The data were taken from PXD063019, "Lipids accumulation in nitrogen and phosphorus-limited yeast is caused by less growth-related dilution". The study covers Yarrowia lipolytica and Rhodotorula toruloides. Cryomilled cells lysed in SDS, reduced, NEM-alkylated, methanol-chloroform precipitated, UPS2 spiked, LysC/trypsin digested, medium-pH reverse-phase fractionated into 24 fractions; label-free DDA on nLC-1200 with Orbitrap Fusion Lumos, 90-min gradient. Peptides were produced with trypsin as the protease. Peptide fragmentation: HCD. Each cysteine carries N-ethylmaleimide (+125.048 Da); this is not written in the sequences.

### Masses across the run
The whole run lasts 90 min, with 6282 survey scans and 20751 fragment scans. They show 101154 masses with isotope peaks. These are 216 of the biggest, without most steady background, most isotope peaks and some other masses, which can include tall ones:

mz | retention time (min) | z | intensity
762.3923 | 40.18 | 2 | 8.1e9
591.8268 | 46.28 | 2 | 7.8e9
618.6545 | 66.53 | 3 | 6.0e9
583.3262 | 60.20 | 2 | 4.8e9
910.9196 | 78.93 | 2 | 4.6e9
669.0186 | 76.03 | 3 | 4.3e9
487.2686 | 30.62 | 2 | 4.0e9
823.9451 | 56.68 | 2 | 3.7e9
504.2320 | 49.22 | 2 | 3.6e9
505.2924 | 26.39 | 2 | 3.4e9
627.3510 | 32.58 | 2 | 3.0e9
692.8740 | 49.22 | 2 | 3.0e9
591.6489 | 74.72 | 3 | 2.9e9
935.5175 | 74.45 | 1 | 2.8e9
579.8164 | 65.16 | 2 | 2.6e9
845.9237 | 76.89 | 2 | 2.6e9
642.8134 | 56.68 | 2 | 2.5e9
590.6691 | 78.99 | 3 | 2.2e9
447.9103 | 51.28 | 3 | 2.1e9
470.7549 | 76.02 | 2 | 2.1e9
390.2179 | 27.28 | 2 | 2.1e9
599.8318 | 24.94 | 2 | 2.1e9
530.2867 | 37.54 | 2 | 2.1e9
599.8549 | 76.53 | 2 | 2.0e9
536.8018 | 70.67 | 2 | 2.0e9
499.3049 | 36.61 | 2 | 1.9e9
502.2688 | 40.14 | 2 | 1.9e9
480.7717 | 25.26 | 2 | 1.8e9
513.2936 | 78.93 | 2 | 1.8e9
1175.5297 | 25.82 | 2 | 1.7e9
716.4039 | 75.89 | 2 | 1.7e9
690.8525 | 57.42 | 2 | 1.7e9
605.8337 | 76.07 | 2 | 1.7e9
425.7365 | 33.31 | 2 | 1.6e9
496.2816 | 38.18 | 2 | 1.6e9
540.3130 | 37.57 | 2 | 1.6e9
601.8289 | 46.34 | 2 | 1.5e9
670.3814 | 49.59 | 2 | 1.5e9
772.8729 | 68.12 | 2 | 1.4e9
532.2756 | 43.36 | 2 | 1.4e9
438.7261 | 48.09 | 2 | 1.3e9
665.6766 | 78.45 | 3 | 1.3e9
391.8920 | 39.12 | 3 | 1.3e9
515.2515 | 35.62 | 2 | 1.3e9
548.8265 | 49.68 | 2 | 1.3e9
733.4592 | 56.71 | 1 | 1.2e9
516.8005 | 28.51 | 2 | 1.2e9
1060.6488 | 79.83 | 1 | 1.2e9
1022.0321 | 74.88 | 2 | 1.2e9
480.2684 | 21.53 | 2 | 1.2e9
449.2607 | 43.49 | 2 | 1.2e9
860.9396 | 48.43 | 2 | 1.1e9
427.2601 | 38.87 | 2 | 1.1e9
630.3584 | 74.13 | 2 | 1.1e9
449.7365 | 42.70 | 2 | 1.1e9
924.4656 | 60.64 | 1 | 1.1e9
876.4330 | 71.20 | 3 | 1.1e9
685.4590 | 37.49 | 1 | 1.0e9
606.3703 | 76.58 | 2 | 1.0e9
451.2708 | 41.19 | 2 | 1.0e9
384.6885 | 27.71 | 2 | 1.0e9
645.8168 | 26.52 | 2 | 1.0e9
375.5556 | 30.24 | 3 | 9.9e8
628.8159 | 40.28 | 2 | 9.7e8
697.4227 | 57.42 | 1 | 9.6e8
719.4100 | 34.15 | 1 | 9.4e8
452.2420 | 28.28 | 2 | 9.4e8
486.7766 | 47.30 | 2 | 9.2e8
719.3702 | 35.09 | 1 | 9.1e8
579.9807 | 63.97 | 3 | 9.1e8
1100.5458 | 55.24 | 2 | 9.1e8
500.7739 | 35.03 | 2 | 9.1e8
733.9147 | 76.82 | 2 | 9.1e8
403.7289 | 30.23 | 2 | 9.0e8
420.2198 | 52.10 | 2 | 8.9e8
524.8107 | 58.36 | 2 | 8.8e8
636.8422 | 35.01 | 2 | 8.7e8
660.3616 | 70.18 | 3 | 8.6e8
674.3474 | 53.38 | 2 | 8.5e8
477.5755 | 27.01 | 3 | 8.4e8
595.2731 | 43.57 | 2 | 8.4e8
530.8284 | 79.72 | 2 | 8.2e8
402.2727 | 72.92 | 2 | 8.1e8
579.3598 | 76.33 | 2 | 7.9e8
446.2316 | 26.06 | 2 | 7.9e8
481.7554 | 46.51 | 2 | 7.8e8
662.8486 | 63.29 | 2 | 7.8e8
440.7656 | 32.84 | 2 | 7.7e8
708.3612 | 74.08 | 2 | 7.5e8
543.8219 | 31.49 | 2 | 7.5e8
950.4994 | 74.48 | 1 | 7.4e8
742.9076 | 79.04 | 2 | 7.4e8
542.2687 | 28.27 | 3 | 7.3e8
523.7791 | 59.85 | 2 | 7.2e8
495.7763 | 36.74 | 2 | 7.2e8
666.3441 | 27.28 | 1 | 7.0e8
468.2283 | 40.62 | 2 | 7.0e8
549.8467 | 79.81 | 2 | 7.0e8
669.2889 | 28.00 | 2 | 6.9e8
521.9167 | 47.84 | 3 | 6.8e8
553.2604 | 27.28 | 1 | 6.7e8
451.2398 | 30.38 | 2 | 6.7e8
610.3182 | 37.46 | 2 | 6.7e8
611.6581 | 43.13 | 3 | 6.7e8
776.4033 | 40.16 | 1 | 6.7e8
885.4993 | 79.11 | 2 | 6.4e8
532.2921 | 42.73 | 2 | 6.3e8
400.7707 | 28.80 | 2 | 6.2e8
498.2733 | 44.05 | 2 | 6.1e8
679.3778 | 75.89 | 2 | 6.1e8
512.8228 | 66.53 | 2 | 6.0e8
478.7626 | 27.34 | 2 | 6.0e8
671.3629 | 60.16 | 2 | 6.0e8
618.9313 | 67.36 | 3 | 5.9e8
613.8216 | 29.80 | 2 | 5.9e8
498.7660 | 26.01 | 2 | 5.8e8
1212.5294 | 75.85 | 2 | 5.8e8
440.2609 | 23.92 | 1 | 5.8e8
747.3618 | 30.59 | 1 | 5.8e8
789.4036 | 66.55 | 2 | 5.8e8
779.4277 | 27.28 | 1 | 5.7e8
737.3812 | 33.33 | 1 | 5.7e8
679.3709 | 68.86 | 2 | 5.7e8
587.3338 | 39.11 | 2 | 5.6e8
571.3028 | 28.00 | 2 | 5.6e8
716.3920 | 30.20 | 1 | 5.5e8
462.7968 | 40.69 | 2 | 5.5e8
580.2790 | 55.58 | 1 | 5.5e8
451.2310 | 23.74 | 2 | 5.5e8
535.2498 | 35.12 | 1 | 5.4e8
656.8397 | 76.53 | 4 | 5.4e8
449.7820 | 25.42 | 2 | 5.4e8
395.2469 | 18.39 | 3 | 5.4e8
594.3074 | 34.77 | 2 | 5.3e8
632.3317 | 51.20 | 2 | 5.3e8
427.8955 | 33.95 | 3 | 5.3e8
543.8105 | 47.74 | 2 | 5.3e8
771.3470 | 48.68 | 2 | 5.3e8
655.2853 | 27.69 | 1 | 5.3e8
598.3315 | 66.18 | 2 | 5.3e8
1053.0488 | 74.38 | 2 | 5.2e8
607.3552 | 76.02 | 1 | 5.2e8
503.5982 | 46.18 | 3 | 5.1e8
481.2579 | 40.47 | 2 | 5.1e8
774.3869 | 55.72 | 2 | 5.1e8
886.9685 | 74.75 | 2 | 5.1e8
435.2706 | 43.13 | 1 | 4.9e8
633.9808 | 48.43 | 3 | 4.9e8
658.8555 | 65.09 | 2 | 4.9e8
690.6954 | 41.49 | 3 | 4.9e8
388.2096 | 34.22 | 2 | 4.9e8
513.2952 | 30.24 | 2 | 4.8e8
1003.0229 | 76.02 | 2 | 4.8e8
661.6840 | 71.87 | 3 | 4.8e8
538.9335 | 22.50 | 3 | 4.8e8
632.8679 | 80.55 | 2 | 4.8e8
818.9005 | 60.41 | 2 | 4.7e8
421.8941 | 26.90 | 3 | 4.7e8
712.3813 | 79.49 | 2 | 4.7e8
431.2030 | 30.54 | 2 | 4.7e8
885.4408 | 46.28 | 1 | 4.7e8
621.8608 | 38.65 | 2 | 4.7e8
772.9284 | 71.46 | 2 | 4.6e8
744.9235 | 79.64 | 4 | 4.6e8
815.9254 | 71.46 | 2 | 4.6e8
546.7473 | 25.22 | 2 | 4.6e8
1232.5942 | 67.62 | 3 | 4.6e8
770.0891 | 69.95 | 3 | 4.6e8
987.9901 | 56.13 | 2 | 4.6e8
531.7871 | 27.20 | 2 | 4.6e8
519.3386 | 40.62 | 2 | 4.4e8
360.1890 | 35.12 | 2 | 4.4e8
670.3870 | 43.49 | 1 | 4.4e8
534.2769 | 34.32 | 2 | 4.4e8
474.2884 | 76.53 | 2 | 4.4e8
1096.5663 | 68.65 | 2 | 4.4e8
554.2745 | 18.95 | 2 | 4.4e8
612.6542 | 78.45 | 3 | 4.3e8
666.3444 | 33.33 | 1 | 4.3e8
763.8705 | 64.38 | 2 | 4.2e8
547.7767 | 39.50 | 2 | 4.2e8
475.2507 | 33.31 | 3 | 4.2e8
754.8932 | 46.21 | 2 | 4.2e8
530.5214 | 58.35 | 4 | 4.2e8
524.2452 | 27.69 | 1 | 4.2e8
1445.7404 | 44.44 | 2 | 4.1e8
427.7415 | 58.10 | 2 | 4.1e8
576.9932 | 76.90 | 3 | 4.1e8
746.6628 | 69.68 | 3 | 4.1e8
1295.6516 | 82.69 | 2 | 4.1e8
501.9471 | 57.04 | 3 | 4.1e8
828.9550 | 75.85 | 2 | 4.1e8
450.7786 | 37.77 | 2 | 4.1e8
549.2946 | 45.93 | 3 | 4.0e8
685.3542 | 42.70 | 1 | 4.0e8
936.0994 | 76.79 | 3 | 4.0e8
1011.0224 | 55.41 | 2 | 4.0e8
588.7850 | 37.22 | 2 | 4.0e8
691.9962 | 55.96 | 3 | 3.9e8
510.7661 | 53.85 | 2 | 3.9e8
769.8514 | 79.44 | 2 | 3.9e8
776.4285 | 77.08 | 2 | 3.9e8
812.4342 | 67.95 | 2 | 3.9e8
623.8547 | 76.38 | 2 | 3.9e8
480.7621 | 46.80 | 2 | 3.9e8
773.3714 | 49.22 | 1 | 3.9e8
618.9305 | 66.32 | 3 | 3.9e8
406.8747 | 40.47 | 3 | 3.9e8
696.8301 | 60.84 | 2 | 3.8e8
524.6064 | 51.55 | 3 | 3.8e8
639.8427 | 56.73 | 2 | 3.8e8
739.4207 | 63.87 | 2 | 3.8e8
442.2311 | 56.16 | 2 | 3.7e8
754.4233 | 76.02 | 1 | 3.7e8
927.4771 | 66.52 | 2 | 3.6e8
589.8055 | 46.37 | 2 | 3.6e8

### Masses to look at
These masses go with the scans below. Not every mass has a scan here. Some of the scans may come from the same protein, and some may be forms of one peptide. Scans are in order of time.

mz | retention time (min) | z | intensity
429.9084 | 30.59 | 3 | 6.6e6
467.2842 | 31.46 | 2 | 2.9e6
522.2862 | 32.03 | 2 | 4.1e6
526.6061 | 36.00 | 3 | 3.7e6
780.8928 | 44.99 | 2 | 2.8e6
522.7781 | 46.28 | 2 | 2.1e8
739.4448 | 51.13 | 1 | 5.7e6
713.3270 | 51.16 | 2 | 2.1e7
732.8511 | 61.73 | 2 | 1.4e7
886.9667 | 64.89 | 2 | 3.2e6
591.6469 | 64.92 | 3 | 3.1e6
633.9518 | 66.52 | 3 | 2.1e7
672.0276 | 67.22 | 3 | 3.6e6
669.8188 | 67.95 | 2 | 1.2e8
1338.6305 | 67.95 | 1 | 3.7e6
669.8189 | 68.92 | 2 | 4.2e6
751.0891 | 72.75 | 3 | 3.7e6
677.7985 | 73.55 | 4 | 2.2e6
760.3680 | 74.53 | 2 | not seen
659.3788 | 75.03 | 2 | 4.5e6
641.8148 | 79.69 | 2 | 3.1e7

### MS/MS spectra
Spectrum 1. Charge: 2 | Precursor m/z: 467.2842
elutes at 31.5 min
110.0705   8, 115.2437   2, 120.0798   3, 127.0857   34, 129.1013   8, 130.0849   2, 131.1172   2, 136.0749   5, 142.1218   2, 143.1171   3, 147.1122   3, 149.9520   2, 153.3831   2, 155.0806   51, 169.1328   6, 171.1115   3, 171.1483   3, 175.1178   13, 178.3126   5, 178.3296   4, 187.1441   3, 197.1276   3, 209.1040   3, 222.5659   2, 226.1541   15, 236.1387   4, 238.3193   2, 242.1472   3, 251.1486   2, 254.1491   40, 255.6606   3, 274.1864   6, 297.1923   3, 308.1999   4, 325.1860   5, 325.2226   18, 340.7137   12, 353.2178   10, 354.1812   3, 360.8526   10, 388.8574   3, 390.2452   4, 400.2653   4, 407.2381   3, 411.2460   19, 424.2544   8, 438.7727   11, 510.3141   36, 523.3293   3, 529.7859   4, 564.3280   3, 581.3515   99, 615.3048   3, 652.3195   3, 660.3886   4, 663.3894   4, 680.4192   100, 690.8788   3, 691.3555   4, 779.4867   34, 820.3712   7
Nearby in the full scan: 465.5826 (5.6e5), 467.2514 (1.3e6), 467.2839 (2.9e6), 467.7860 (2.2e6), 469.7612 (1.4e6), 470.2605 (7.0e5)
Proposed peptide: GPVVAVHVR (prob. 99%)
Annotation: 110.0705 = imm(H) | 127.0857 = a2 | 143.1171 = VA-CO internal | 155.0806 = b2 | 169.1328 = PV-CO internal | 171.1115 = VA internal | 175.1178 = y1 | 197.1276 = PV internal | 226.1541 = a3 | 236.1387 = b3-H2O | 254.1491 = b3 | 255.6606 = y4++ | 274.1864 = y2 | 325.2226 = a4 | 340.7137 = y6++ | 353.2178 = b4 | 390.2452 = y7++ | 407.2381 = VAVH internal | 411.2460 = y3 | 424.2544 = b5 | 438.7727 = y8++ | 510.3141 = y4 | 523.3293 = b6 | 564.3280 = y5-NH3 | 581.3515 = y5 | 660.3886 = b7 | 663.3894 = y6-NH3 | 680.4192 = y6 | 779.4867 = y7

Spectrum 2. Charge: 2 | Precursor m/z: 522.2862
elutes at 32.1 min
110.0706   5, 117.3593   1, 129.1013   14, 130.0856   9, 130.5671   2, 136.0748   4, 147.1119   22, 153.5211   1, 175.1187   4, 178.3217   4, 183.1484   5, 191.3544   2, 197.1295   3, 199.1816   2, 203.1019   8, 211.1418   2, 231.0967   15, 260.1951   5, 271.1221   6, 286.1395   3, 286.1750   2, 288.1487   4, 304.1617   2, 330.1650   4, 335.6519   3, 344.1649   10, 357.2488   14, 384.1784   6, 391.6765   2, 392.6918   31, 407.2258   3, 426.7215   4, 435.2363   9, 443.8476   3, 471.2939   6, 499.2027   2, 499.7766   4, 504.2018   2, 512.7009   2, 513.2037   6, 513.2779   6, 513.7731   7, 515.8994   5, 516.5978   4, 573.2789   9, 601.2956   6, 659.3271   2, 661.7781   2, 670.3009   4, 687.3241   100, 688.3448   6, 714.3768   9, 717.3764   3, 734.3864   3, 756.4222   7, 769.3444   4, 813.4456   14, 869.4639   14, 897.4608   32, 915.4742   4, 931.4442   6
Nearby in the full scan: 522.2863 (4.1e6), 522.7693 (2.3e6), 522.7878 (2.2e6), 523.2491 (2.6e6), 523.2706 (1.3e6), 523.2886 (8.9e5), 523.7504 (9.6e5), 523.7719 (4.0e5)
Proposed peptide: MRVGENPLK (prob. 90%)
Annotation: 129.1013 = y1-H2O | 130.0856 = y1-NH3 | 147.1119 = y1 | 183.1484 = PL-CO internal | 211.1418 = PL internal | 260.1951 = y2 | 271.1221 = b2-NH3 | 286.1395 = VGE internal | 288.1487 = b2 | 335.6519 = b6-NH3++ | 344.1649 = b6++ | 357.2488 = y3 | 384.1784 = b7-NH3++ | 392.6918 = b7++ | 471.2939 = y4 | 513.2779 = p-H2O++ | 513.7731 = p-NH3++ | 573.2789 = b5 | 659.3271 = a6 | 670.3009 = b6-NH3 | 687.3241 = b6 | 756.4222 = y7 | 869.4639 = a8 | 897.4608 = b8

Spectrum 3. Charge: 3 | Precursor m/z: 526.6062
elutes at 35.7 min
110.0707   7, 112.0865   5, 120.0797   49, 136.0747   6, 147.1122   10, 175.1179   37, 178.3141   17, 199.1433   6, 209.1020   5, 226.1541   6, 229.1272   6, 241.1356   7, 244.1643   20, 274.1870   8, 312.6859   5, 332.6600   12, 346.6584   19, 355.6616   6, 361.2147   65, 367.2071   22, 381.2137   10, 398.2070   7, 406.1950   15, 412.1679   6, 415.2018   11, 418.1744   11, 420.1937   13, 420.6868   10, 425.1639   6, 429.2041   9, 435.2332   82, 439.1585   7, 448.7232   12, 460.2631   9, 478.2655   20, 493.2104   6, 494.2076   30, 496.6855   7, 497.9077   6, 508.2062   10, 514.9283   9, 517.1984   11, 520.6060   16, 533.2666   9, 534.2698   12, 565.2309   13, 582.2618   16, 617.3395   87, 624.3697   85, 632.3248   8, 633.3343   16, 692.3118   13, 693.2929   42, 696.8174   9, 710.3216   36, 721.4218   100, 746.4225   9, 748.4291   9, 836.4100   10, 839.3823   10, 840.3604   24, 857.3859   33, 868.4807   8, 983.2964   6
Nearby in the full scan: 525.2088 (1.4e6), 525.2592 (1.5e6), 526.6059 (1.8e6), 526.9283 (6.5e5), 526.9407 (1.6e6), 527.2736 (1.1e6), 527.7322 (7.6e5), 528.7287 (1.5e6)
Proposed peptide: QTSHAGQFPPPSVPK (prob. 90%)
Annotation: 110.0707 = imm(H) | 120.0797 = imm(F) | 147.1122 = y1 | 209.1020 = HA internal | 226.1541 = y2-H2O | 244.1643 = y2 | 312.6859 = y6++ | 346.6584 = b7-H2O++ | 355.6616 = b7++ | 361.2147 = y7++ | 381.2137 = PPSV internal | 420.1937 = b8-H2O++ | 420.6868 = b8-NH3++ | 478.2655 = PPPSV internal | 520.6060 = p-H2O+++ | 565.2309 = b6-NH3 | 582.2618 = b6 | 624.3697 = y6 | 692.3118 = b7-H2O | 693.2929 = b7-NH3 | 710.3216 = b7 | 721.4218 = y7 | 839.3823 = b8-H2O | 840.3604 = b8-NH3 | 857.3859 = b8 | 868.4807 = y8

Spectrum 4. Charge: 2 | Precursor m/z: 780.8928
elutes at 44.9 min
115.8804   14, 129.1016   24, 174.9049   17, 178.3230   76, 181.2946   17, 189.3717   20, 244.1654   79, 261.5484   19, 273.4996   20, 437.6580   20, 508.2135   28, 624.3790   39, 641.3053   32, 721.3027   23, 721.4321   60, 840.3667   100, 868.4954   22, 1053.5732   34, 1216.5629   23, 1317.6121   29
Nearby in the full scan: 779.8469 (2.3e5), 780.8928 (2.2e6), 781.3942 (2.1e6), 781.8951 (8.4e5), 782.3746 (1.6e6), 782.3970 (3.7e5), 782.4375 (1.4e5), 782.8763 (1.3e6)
Relative to scan 3, this peptide measures about 17.03 Da lighter. Recurring here: that scan's y2, y6, y7 and y8. Moved by the same mass: scan 3's b8 to 840.3667.
Proposed peptide: [-17.0265]-QTSHAGQFPPPSVPK (prob. 90%)
Annotation: 129.1016 = y1-H2O | 244.1654 = y2 | 508.2135 = b5 | 624.3790 = y6 | 721.4321 = y7 | 840.3667 = b8 | 868.4954 = y8 | 1053.5732 = y10 | 1317.6121 = b13

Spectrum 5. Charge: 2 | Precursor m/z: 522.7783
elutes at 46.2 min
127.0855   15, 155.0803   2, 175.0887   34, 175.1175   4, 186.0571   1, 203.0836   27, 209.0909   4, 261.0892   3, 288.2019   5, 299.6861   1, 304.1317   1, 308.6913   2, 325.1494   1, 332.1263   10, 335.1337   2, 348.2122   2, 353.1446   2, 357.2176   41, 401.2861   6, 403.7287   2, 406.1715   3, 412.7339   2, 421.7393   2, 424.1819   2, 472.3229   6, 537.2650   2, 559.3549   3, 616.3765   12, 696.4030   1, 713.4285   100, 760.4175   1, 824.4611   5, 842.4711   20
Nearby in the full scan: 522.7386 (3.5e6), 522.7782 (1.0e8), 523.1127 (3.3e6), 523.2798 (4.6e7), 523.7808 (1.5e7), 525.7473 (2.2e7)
Proposed peptide: AMEPGSAILR (prob. 99%)
Annotation: 127.0855 = PG-CO internal | 155.0803 = PG internal | 175.0887 = a2 | 175.1175 = y1 | 203.0836 = b2 | 261.0892 = ME internal | 288.2019 = y2 | 299.6861 = y6-H2O++ | 304.1317 = a3 | 308.6913 = y6++ | 332.1263 = b3 | 348.2122 = y7-H2O++ | 357.2176 = y7++ | 401.2861 = y3 | 412.7339 = y8-H2O++ | 421.7393 = y8++ | 472.3229 = y4 | 559.3549 = y5 | 616.3765 = y6 | 696.4030 = y7-NH3 | 713.4285 = y7 | 824.4611 = y8-H2O | 842.4711 = y8

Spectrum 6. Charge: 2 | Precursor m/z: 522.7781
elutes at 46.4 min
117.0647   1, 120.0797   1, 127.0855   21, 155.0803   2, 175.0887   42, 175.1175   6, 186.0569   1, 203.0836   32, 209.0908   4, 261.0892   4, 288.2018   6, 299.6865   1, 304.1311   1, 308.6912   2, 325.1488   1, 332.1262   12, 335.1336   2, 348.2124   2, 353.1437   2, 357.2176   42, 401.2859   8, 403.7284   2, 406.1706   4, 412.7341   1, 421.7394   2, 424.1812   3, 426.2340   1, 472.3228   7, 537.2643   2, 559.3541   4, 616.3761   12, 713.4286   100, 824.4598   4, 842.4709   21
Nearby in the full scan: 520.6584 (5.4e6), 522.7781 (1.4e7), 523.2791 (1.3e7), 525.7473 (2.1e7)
Same precursor as scan 5 and at about the same time. Shared peaks include scan 5's y4, y5, y6, y6++, y7, y7++, y8 and y8++.
Proposed peptide: AMEPGSAILR (prob. 99%)
Annotation: 127.0855 = PG-CO internal | 155.0803 = PG internal | 175.0887 = a2 | 175.1175 = y1 | 203.0836 = b2 | 261.0892 = ME internal | 288.2018 = y2 | 299.6865 = y6-H2O++ | 304.1311 = a3 | 308.6912 = y6++ | 332.1262 = b3 | 348.2124 = y7-H2O++ | 357.2176 = y7++ | 401.2859 = y3 | 412.7341 = y8-H2O++ | 421.7394 = y8++ | 426.2340 = PGSAI internal | 472.3228 = y4 | 559.3541 = y5 | 616.3761 = y6 | 713.4286 = y7 | 824.4598 = y8-H2O | 842.4709 = y8

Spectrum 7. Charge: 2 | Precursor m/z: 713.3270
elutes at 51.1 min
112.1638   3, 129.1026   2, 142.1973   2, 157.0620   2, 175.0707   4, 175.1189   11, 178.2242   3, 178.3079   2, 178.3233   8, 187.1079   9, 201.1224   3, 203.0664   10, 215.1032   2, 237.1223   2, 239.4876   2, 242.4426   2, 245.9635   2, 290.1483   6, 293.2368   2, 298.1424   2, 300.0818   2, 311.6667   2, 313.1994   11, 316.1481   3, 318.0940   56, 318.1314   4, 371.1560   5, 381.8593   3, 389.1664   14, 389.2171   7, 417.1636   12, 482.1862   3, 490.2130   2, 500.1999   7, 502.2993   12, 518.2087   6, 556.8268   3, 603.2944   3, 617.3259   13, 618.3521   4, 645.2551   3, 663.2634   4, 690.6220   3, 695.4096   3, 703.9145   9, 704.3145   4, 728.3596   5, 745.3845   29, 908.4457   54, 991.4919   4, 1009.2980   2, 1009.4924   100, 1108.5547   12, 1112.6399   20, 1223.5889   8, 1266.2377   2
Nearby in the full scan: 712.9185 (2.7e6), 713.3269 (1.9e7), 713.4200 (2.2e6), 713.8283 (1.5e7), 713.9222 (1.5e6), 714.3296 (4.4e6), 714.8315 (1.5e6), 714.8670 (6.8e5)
Proposed peptide: SDDVTYQDLVDR (prob. 99%)
Annotation: 175.0707 = a2 | 175.1189 = y1 | 187.1079 = DV-CO internal | 201.1224 = VT internal | 203.0664 = b2 | 215.1032 = DV internal | 290.1483 = y2 | 298.1424 = DVT-H2O internal | 300.0818 = b3-H2O | 316.1481 = DVT internal | 318.0940 = b3 | 389.1664 = a4 | 389.2171 = y3 | 417.1636 = b4 | 490.2130 = a5 | 500.1999 = b5-H2O | 502.2993 = y4 | 518.2087 = b5 | 603.2944 = y10-H2O++ | 617.3259 = y5 | 663.2634 = b6-H2O | 704.3145 = p-H2O++ | 728.3596 = y6-NH3 | 745.3845 = y6 | 908.4457 = y7 | 991.4919 = y8-H2O | 1009.4924 = y8 | 1108.5547 = y9 | 1223.5889 = y10

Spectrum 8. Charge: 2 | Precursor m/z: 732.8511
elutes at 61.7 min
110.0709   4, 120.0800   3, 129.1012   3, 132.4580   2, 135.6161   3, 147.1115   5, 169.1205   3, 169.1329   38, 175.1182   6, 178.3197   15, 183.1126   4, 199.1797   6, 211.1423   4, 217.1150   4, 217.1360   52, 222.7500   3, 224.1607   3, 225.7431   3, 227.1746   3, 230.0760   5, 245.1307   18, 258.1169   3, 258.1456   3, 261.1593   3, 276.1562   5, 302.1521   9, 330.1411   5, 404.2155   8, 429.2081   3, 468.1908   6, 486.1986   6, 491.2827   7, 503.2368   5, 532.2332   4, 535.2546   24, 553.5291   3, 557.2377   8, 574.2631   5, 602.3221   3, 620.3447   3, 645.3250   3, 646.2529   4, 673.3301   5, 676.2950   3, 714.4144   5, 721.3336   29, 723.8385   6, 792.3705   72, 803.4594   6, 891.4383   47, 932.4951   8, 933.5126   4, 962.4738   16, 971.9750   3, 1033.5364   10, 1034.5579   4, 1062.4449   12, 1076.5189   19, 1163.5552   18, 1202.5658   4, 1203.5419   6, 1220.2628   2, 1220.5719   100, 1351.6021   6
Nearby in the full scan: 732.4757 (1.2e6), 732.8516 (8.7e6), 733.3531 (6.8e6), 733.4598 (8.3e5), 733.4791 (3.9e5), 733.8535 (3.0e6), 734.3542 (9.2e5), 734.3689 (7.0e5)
Proposed peptide: IMGSNAVAWMQEK (prob. 50%); or LMGSNAVAWMQEK (prob. 50%)
The I/L forms fit the peaks equally well.
Annotation, assuming the first: 129.1012 = y1-H2O | 147.1115 = y1 | 217.1360 = a2 | 245.1307 = b2 | 258.1456 = y2-H2O | 276.1562 = y2 | 302.1521 = b3 | 330.1411 = GSNA internal | 404.2155 = y3 | 486.1986 = b5-NH3 | 503.2368 = b5 | 535.2546 = y4 | 557.2377 = b6-NH3 | 574.2631 = b6 | 673.3301 = b7 | 721.3336 = y5 | 723.8385 = p-H2O++ | 792.3705 = y6 | 891.4383 = y7 | 962.4738 = y8 | 1076.5189 = y9 | 1163.5552 = y10 | 1202.5658 = y11-H2O | 1203.5419 = y11-NH3 | 1220.5719 = y11 | 1351.6021 = y12

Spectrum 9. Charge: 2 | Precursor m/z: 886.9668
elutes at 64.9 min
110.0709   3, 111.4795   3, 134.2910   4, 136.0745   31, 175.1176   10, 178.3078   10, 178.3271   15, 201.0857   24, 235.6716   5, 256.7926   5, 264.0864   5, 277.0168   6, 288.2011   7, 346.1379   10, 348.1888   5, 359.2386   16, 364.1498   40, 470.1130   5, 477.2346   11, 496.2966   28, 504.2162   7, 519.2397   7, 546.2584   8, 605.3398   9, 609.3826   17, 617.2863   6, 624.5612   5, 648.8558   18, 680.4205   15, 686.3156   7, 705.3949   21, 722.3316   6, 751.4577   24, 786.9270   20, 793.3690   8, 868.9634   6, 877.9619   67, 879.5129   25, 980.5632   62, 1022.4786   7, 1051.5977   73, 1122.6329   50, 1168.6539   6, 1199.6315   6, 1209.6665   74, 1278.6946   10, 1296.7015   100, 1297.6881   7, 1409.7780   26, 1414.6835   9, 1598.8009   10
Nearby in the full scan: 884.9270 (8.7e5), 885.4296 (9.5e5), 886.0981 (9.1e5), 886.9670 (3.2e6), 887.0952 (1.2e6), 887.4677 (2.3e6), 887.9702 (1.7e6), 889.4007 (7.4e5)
Proposed peptide: EAYLSSAATQAALHALR (prob. 99%)
Annotation: 110.0709 = imm(H) | 136.0745 = imm(Y) | 175.1176 = y1 | 201.0857 = b2 | 288.2011 = y2 | 346.1379 = b3-H2O | 348.1888 = AYL internal | 359.2386 = y3 | 364.1498 = b3 | 477.2346 = b4 | 496.2966 = y4 | 546.2584 = b5-H2O | 605.3398 = y12++ | 609.3826 = y5 | 648.8558 = y13++ | 680.4205 = y6 | 705.3949 = y14++ | 722.3316 = b7 | 751.4577 = y7 | 786.9270 = y15++ | 793.3690 = b8 | 877.9619 = p-H2O++ | 879.5129 = y8 | 980.5632 = y9 | 1022.4786 = b10 | 1051.5977 = y10 | 1122.6329 = y11 | 1209.6665 = y12 | 1278.6946 = y13-H2O | 1296.7015 = y13 | 1409.7780 = y14 | 1414.6835 = b14 | 1598.8009 = b16

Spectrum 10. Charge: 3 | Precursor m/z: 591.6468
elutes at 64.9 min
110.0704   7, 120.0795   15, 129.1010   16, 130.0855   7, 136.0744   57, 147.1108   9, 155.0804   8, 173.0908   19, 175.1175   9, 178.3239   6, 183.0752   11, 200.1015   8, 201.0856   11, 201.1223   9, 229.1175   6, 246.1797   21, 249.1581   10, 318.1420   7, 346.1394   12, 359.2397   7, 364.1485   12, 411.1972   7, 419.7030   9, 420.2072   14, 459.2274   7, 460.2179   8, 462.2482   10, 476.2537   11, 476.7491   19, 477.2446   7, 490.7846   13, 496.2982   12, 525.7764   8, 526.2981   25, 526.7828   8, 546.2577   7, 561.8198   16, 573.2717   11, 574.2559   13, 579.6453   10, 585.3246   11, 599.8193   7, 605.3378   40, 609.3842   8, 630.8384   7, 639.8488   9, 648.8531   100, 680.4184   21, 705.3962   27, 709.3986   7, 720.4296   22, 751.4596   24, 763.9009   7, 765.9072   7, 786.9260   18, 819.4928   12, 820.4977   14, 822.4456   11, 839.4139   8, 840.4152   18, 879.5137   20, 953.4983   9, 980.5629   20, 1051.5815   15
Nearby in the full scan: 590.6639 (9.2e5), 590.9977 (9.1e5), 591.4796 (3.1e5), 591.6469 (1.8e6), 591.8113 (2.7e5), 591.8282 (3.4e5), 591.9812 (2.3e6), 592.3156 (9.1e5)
Same neutral mass as scan 9, at another charge and at about the same time. Shared peaks include that scan's y6, y7, y8, y9, y12++, y13++, y14++ and y15++.
Proposed peptide: EAYLSSAATQAALHALR (prob. 99%)
Annotation: 110.0704 = imm(H) | 136.0744 = imm(Y) | 173.0908 = a2 | 175.1175 = y1 | 183.0752 = b2-H2O | 200.1015 = QA internal | 201.0856 = b2 | 201.1223 = LS internal | 346.1394 = b3-H2O | 359.2397 = y3 | 364.1485 = b3 | 459.2274 = b4-H2O | 490.7846 = y9++ | 496.2982 = y4 | 526.2981 = y10++ | 546.2577 = b5-H2O | 561.8198 = y11++ | 605.3378 = y12++ | 609.3842 = y5 | 639.8488 = y13-H2O++ | 648.8531 = y13++ | 680.4184 = y6 | 705.3962 = y14++ | 751.4596 = y7 | 786.9260 = y15++ | 822.4456 = y16++ | 879.5137 = y8 | 980.5629 = y9

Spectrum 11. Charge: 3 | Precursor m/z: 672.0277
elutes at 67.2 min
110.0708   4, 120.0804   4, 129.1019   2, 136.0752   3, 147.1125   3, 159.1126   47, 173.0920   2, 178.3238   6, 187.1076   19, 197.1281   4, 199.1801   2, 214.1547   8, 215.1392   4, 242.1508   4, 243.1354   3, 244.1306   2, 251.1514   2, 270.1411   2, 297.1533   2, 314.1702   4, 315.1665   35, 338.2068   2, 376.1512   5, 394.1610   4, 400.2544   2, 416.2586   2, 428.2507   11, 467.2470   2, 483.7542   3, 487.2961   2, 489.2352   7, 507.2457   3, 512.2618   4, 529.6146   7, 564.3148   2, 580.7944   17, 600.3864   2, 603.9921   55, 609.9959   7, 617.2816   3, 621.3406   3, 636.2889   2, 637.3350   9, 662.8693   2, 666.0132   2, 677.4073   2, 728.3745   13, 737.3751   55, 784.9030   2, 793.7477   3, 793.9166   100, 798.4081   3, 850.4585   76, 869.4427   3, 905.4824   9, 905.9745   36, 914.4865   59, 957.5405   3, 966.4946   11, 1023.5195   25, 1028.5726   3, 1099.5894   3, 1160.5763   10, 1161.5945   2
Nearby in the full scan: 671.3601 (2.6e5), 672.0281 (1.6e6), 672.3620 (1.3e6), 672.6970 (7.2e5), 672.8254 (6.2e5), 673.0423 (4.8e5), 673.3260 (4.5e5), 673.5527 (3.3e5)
Proposed peptide: SVQILEALHGPALH[+15.9949]AGAGEK (prob. 65%); or other (prob. 35%)
Annotation: 110.0708 = imm(H) | 129.1019 = y1-H2O | 147.1125 = y1 | 159.1126 = a2 | 187.1076 = b2 | 214.1547 = QI-CO internal | 215.1392 = LE-CO internal | 242.1508 = QI internal | 243.1354 = LE internal | 251.1514 = LH internal | 297.1533 = b3-H2O | 314.1702 = LEA internal | 315.1665 = b3 | 400.2544 = a4 | 428.2507 = b4 | 483.7542 = y10++ | 512.2618 = y11++ | 564.3148 = b11-H2O++ | 580.7944 = y12++ | 609.9959 = y18+++ | 637.3350 = y13++ | 728.3745 = y15-H2O++ | 737.3751 = y15++ | 793.9166 = y16++ | 798.4081 = y8 | 850.4585 = y17++ | 869.4427 = y9 | 905.4824 = y18-H2O++ | 905.9745 = y18-NH3++ | 914.4865 = y18++ | 966.4946 = y10 | 1023.5195 = y11 | 1160.5763 = y12

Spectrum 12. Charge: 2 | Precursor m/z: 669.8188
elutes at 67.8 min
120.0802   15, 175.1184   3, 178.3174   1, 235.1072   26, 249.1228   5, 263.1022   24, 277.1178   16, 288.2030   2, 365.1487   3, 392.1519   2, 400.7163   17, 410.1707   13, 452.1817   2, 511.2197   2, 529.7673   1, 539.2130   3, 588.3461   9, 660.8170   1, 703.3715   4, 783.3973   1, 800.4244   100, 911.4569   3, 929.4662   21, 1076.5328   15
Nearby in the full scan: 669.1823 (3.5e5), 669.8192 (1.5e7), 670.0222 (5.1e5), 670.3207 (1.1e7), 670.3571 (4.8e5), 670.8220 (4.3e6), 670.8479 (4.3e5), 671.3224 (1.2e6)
Proposed peptide: DFFEPDSNVLR (prob. 99%)
Annotation: 120.0802 = imm(F) | 175.1184 = y1 | 235.1072 = a2 | 249.1228 = FE-CO internal | 263.1022 = b2 | 277.1178 = FE internal | 288.2030 = y2 | 400.7163 = y7++ | 410.1707 = b3 | 511.2197 = a4 | 529.7673 = y9-H2O++ | 539.2130 = b4 | 588.3461 = y5 | 660.8170 = p-H2O++ | 703.3715 = y6 | 783.3973 = y7-NH3 | 800.4244 = y7 | 911.4569 = y8-H2O | 929.4662 = y8 | 1076.5328 = y9

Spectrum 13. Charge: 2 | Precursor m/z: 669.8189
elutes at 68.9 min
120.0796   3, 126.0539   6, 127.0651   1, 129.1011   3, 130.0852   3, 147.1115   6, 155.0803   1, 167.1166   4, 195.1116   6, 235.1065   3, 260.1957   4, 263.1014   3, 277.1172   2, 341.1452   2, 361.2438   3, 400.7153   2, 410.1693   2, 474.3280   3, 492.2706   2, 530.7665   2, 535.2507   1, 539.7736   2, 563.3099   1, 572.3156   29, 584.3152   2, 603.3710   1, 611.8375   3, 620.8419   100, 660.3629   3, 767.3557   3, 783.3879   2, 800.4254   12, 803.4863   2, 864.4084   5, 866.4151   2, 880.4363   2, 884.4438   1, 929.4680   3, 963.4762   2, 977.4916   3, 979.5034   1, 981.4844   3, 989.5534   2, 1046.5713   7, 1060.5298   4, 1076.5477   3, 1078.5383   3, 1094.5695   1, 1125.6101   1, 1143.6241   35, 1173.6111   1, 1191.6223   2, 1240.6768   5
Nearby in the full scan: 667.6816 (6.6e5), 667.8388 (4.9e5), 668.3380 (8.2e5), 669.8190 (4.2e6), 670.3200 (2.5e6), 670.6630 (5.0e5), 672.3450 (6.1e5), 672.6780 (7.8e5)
The same precursor as scan 12. Recurring here: scan 12's b2, b3, y7, y7++, y8 and y9.
Proposed peptide: DFFEPDSNVLR (prob. 90%)
Annotation: 120.0796 = imm(F) | 235.1065 = a2 | 263.1014 = b2 | 400.7153 = y7++ | 410.1693 = b3 | 783.3879 = y7-NH3 | 800.4254 = y7 | 929.4680 = y8 | 1076.5477 = y9

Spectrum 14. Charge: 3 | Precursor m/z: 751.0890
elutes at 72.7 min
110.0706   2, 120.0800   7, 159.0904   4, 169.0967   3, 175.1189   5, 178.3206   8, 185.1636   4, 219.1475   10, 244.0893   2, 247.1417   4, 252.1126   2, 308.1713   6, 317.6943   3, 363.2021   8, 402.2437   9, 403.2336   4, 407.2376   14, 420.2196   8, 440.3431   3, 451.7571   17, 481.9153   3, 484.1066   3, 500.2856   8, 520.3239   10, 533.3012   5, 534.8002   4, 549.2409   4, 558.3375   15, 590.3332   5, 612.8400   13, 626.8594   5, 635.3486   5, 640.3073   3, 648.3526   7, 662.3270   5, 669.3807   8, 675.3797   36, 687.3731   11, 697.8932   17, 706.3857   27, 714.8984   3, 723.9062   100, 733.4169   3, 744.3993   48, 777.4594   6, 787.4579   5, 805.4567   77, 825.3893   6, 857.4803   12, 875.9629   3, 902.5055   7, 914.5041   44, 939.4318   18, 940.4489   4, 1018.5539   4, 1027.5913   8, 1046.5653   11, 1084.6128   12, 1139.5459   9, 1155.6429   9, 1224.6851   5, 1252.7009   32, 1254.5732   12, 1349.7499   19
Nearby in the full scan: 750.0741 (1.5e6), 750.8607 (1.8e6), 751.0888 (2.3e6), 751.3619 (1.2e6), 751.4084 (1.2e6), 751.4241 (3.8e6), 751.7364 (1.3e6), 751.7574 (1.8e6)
Proposed peptide: AVHVIGEVPPPAGLGLGEGVGGIR (prob. 99%)
Annotation: 110.0706 = imm(H) | 169.0967 = PA internal | 175.1189 = y1 | 308.1713 = b3 | 363.2021 = PPPA internal | 402.2437 = y4 | 403.2336 = b8++ | 407.2376 = b4 | 451.7571 = b9++ | 500.2856 = b10++ | 520.3239 = b5 | 558.3375 = y6 | 612.8400 = b13++ | 626.8594 = y14++ | 669.3807 = b14++ | 675.3797 = y15++ | 687.3731 = y7 | 697.8932 = b15++ | 706.3857 = b7 | 714.8984 = y16-H2O++ | 723.9062 = y16++ | 744.3993 = y8 | 777.4594 = a8 | 787.4579 = b8-H2O | 805.4567 = b8 | 857.4803 = y9 | 875.9629 = b19++ | 902.5055 = b9 | 914.5041 = y10 | 1027.5913 = y11 | 1084.6128 = y12 | 1155.6429 = y13 | 1224.6851 = b13 | 1252.7009 = y14 | 1349.7499 = y15

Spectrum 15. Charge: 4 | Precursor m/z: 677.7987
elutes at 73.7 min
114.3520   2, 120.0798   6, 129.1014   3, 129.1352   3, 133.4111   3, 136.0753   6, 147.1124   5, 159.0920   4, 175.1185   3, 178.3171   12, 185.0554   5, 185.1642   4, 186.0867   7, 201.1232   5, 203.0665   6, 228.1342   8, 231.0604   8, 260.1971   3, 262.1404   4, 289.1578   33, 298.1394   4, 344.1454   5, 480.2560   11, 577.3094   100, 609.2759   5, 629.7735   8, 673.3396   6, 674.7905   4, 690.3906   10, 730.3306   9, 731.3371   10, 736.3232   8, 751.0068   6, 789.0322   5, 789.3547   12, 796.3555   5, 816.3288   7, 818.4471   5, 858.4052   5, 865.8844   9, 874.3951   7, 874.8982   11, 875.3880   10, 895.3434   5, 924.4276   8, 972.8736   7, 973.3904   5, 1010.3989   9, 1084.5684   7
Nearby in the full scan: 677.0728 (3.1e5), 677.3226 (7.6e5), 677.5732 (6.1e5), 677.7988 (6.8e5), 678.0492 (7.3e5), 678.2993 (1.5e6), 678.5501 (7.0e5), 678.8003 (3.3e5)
Proposed peptide: unidentified

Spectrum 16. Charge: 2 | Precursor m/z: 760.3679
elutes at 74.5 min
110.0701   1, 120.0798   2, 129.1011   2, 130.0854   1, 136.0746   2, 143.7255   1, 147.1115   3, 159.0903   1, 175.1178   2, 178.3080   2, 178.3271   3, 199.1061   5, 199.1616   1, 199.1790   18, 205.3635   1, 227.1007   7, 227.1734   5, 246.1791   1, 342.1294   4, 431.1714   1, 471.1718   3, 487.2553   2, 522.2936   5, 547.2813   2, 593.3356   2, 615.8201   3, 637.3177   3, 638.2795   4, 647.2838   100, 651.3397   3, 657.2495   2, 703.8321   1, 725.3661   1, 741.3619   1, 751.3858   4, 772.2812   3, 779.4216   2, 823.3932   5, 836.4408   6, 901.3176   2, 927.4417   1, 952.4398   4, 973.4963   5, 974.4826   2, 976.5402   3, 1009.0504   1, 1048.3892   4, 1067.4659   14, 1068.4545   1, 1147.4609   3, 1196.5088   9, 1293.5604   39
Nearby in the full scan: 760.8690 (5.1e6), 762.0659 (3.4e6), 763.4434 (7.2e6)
Proposed peptide: IIPEDEWDEFVK (prob. 99%)
Annotation: 120.0798 = imm(F) | 129.1011 = y1-H2O | 130.0854 = y1-NH3 | 147.1115 = y1 | 159.0903 = imm(W) | 199.1061 = PE-CO internal | 199.1790 = a2 | 227.1007 = PE internal | 227.1734 = b2 | 246.1791 = y2 | 342.1294 = PED internal | 471.1718 = PEDE internal | 522.2936 = y4 | 637.3177 = y5 | 638.2795 = y10-H2O++ | 647.2838 = y10++ | 657.2495 = PEDEW internal | 703.8321 = y11++ | 772.2812 = PEDEWD internal | 823.3932 = y6 | 952.4398 = y7 | 1067.4659 = y8 | 1196.5088 = y9 | 1293.5604 = y10

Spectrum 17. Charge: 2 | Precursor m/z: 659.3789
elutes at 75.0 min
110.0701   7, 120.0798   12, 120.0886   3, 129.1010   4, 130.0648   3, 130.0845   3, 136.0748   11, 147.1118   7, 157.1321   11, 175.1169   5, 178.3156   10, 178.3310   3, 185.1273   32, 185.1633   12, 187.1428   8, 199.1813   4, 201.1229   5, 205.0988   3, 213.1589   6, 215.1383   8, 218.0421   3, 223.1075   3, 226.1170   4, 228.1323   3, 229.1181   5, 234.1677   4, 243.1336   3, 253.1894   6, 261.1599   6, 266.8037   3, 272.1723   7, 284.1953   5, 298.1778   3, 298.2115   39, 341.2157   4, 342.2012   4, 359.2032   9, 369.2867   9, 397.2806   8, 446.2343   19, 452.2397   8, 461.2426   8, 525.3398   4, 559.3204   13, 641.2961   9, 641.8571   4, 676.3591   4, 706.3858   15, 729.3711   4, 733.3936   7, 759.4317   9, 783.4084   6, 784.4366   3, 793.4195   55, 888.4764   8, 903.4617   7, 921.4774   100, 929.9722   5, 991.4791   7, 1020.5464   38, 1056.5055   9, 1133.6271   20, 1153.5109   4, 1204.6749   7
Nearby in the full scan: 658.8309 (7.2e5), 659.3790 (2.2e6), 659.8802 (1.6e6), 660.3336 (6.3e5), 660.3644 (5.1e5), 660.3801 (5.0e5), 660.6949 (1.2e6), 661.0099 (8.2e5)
Proposed peptide: IALVQSFLSSPR (prob. 99%)
Annotation: 120.0798 = imm(F) | 157.1321 = a2 | 175.1169 = y1 | 185.1273 = b2 | 185.1633 = LV-CO internal | 201.1229 = LS internal | 213.1589 = LV internal | 228.1323 = VQ internal | 261.1599 = FL internal | 272.1723 = y2 | 284.1953 = ALV internal | 298.2115 = b3 | 341.2157 = LVQ internal | 359.2032 = y3 | 369.2867 = a4 | 397.2806 = b4 | 446.2343 = y4 | 452.2397 = y8-H2O++ | 461.2426 = y8++ | 525.3398 = b5 | 559.3204 = y5 | 706.3858 = y6 | 759.4317 = b7 | 793.4195 = y7 | 903.4617 = y8-H2O | 921.4774 = y8 | 1020.5464 = y9 | 1133.6271 = y10 | 1204.6749 = y11

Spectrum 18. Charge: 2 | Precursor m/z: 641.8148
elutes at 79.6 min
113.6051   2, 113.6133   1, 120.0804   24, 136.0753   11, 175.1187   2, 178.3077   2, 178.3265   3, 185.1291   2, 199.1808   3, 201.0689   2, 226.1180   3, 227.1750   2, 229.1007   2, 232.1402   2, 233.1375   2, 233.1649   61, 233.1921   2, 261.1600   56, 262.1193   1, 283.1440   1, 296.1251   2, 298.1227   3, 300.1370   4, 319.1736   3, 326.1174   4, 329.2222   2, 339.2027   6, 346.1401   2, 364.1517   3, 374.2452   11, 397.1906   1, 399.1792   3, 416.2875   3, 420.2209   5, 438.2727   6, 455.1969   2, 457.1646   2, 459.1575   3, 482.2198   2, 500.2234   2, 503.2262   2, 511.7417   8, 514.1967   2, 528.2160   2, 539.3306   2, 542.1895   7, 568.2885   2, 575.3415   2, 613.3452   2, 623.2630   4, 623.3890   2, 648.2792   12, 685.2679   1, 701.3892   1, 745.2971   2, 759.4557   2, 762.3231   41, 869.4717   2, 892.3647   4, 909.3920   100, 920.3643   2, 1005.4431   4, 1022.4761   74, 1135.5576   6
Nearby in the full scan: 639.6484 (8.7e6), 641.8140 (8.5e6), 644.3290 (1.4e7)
Proposed peptide: FLIFNCTSGR (prob. 99%)
Annotation: 120.0804 = imm(F) | 175.1187 = y1 | 199.1808 = LI-CO internal | 227.1750 = LI internal | 232.1402 = y2 | 233.1649 = a2 | 261.1600 = b2 | 262.1193 = FN internal | 319.1736 = y3 | 374.2452 = b3 | 420.2209 = y4 | 455.1969 = y7++ | 503.2262 = y8-NH3++ | 511.7417 = y8++ | 568.2885 = y9++ | 648.2792 = y5 | 745.2971 = y6-NH3 | 762.3231 = y6 | 892.3647 = y7-NH3 | 909.3920 = y7 | 1005.4431 = y8-NH3 | 1022.4761 = y8 | 1135.5576 = y9

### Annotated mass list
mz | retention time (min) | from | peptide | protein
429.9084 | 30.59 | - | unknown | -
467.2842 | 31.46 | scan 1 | GPVVAVHVR | BY PROTMAP: gi|647402794|emb|CDR48995.1| RHTO0S22e00870g1_1 [Rhodosporidium toruloides] (A0A0K3CN26)
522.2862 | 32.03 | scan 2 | MRVGENPLK | Phosphatidate cytidylyltransferase, mitochondrial (A0A0K3CN70)
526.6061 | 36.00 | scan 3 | QTSHAGQFPPPSVPK | Phosphatidate cytidylyltransferase, mitochondrial (A0A0K3CN70)
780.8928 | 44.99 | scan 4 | [-17.0265]-QTSHAGQFPPPSVPK | Phosphatidate cytidylyltransferase, mitochondrial (A0A0K3CN70)
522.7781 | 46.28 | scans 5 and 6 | AMEPGSAILR | BY PROTMAP: gi|647394435|emb|CDR35664.1| RHTO0S01e04368g1_1 [Rhodosporidium toruloides] (A0A0K3CQJ6)
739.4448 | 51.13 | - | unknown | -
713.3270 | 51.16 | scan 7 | SDDVTYQDLVDR | Cyclin-dependent kinases regulatory subunit (A0A2T0A7K6)
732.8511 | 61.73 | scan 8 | IMGSNAVAWMQEK (I or L uncertain) | Phosphatidate cytidylyltransferase, mitochondrial (A0A0K3CN70)
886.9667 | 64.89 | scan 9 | EAYLSSAATQAALHALR | BY PROTMAP: gi|647402794|emb|CDR48995.1| RHTO0S22e00870g1_1 [Rhodosporidium toruloides] (A0A0K3CN26)
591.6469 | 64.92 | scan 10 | EAYLSSAATQAALHALR | BY PROTMAP: gi|647402794|emb|CDR48995.1| RHTO0S22e00870g1_1 [Rhodosporidium toruloides] (A0A0K3CN26)
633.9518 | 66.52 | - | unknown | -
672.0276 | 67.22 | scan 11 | SVQILEALHGPALH[+15.9949]AGAGEK (uncertain) | BY PROTMAP: gi|647394435|emb|CDR35664.1| RHTO0S01e04368g1_1 [Rhodosporidium toruloides] (A0A0K3CQJ6), if the peptide is right
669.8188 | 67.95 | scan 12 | DFFEPDSNVLR | Cyclin-dependent kinases regulatory subunit (A0A2T0A7K6)
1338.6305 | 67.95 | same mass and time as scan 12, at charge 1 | DFFEPDSNVLR | Cyclin-dependent kinases regulatory subunit (A0A2T0A7K6)
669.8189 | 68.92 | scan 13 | DFFEPDSNVLR | Cyclin-dependent kinases regulatory subunit (A0A2T0A7K6)
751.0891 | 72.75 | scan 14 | AVHVIGEVPPPAGLGLGEGVGGIR | Phosphatidate cytidylyltransferase, mitochondrial (A0A0K3CN70)
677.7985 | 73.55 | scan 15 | unknown | -
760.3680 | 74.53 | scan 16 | IIPEDEWDEFVK | BY PROTMAP: gi|647394435|emb|CDR35664.1| RHTO0S01e04368g1_1 [Rhodosporidium toruloides] (A0A0K3CQJ6)
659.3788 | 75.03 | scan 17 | IALVQSFLSSPR | Folylpolyglutamate synthase (A0A2T0A8V6)
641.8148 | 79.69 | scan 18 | FLIFNCTSGR | Folylpolyglutamate synthase (A0A2T0A8V6)

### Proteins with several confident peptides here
- Scans 1, 9 and 10: 2 peptides of BY PROTMAP: gi|647402794|emb|CDR48995.1| RHTO0S22e00870g1_1 [Rhodosporidium toruloides] (FGENESH: predicted gene_15.176, A0A0K3CN26). These scans cover residues 253-269 and 344-352 of its 653 residues.
- Scans 2, 3, 4, 8 and 14: 4 peptides of Phosphatidate cytidylyltransferase, mitochondrial (FGENESH: predicted gene_15.221, A0A0K3CN70). These scans cover residues 52-66, 212-224, 325-333 and 359-382 of its 524 residues.
- Scans 5, 6 and 16: 2 peptides of BY PROTMAP: gi|647394435|emb|CDR35664.1| RHTO0S01e04368g1_1 [Rhodosporidium toruloides] (FGENESH: predicted gene_10.164, A0A0K3CQJ6). These scans cover residues 45-56 and 719-728 of its 839 residues. Scan 11 may belong here too.
- Scans 7, 12 and 13: 2 peptides of Cyclin-dependent kinases regulatory subunit (AAT19DRAFT_15552, A0A2T0A7K6). These scans cover residues 3-14 and 44-54 of its 141 residues.
- Scans 17 and 18: 2 peptides of Folylpolyglutamate synthase (AAT19DRAFT_14803, A0A2T0A8V6). These scans cover residues 292-303 and 407-416 of its 548 residues.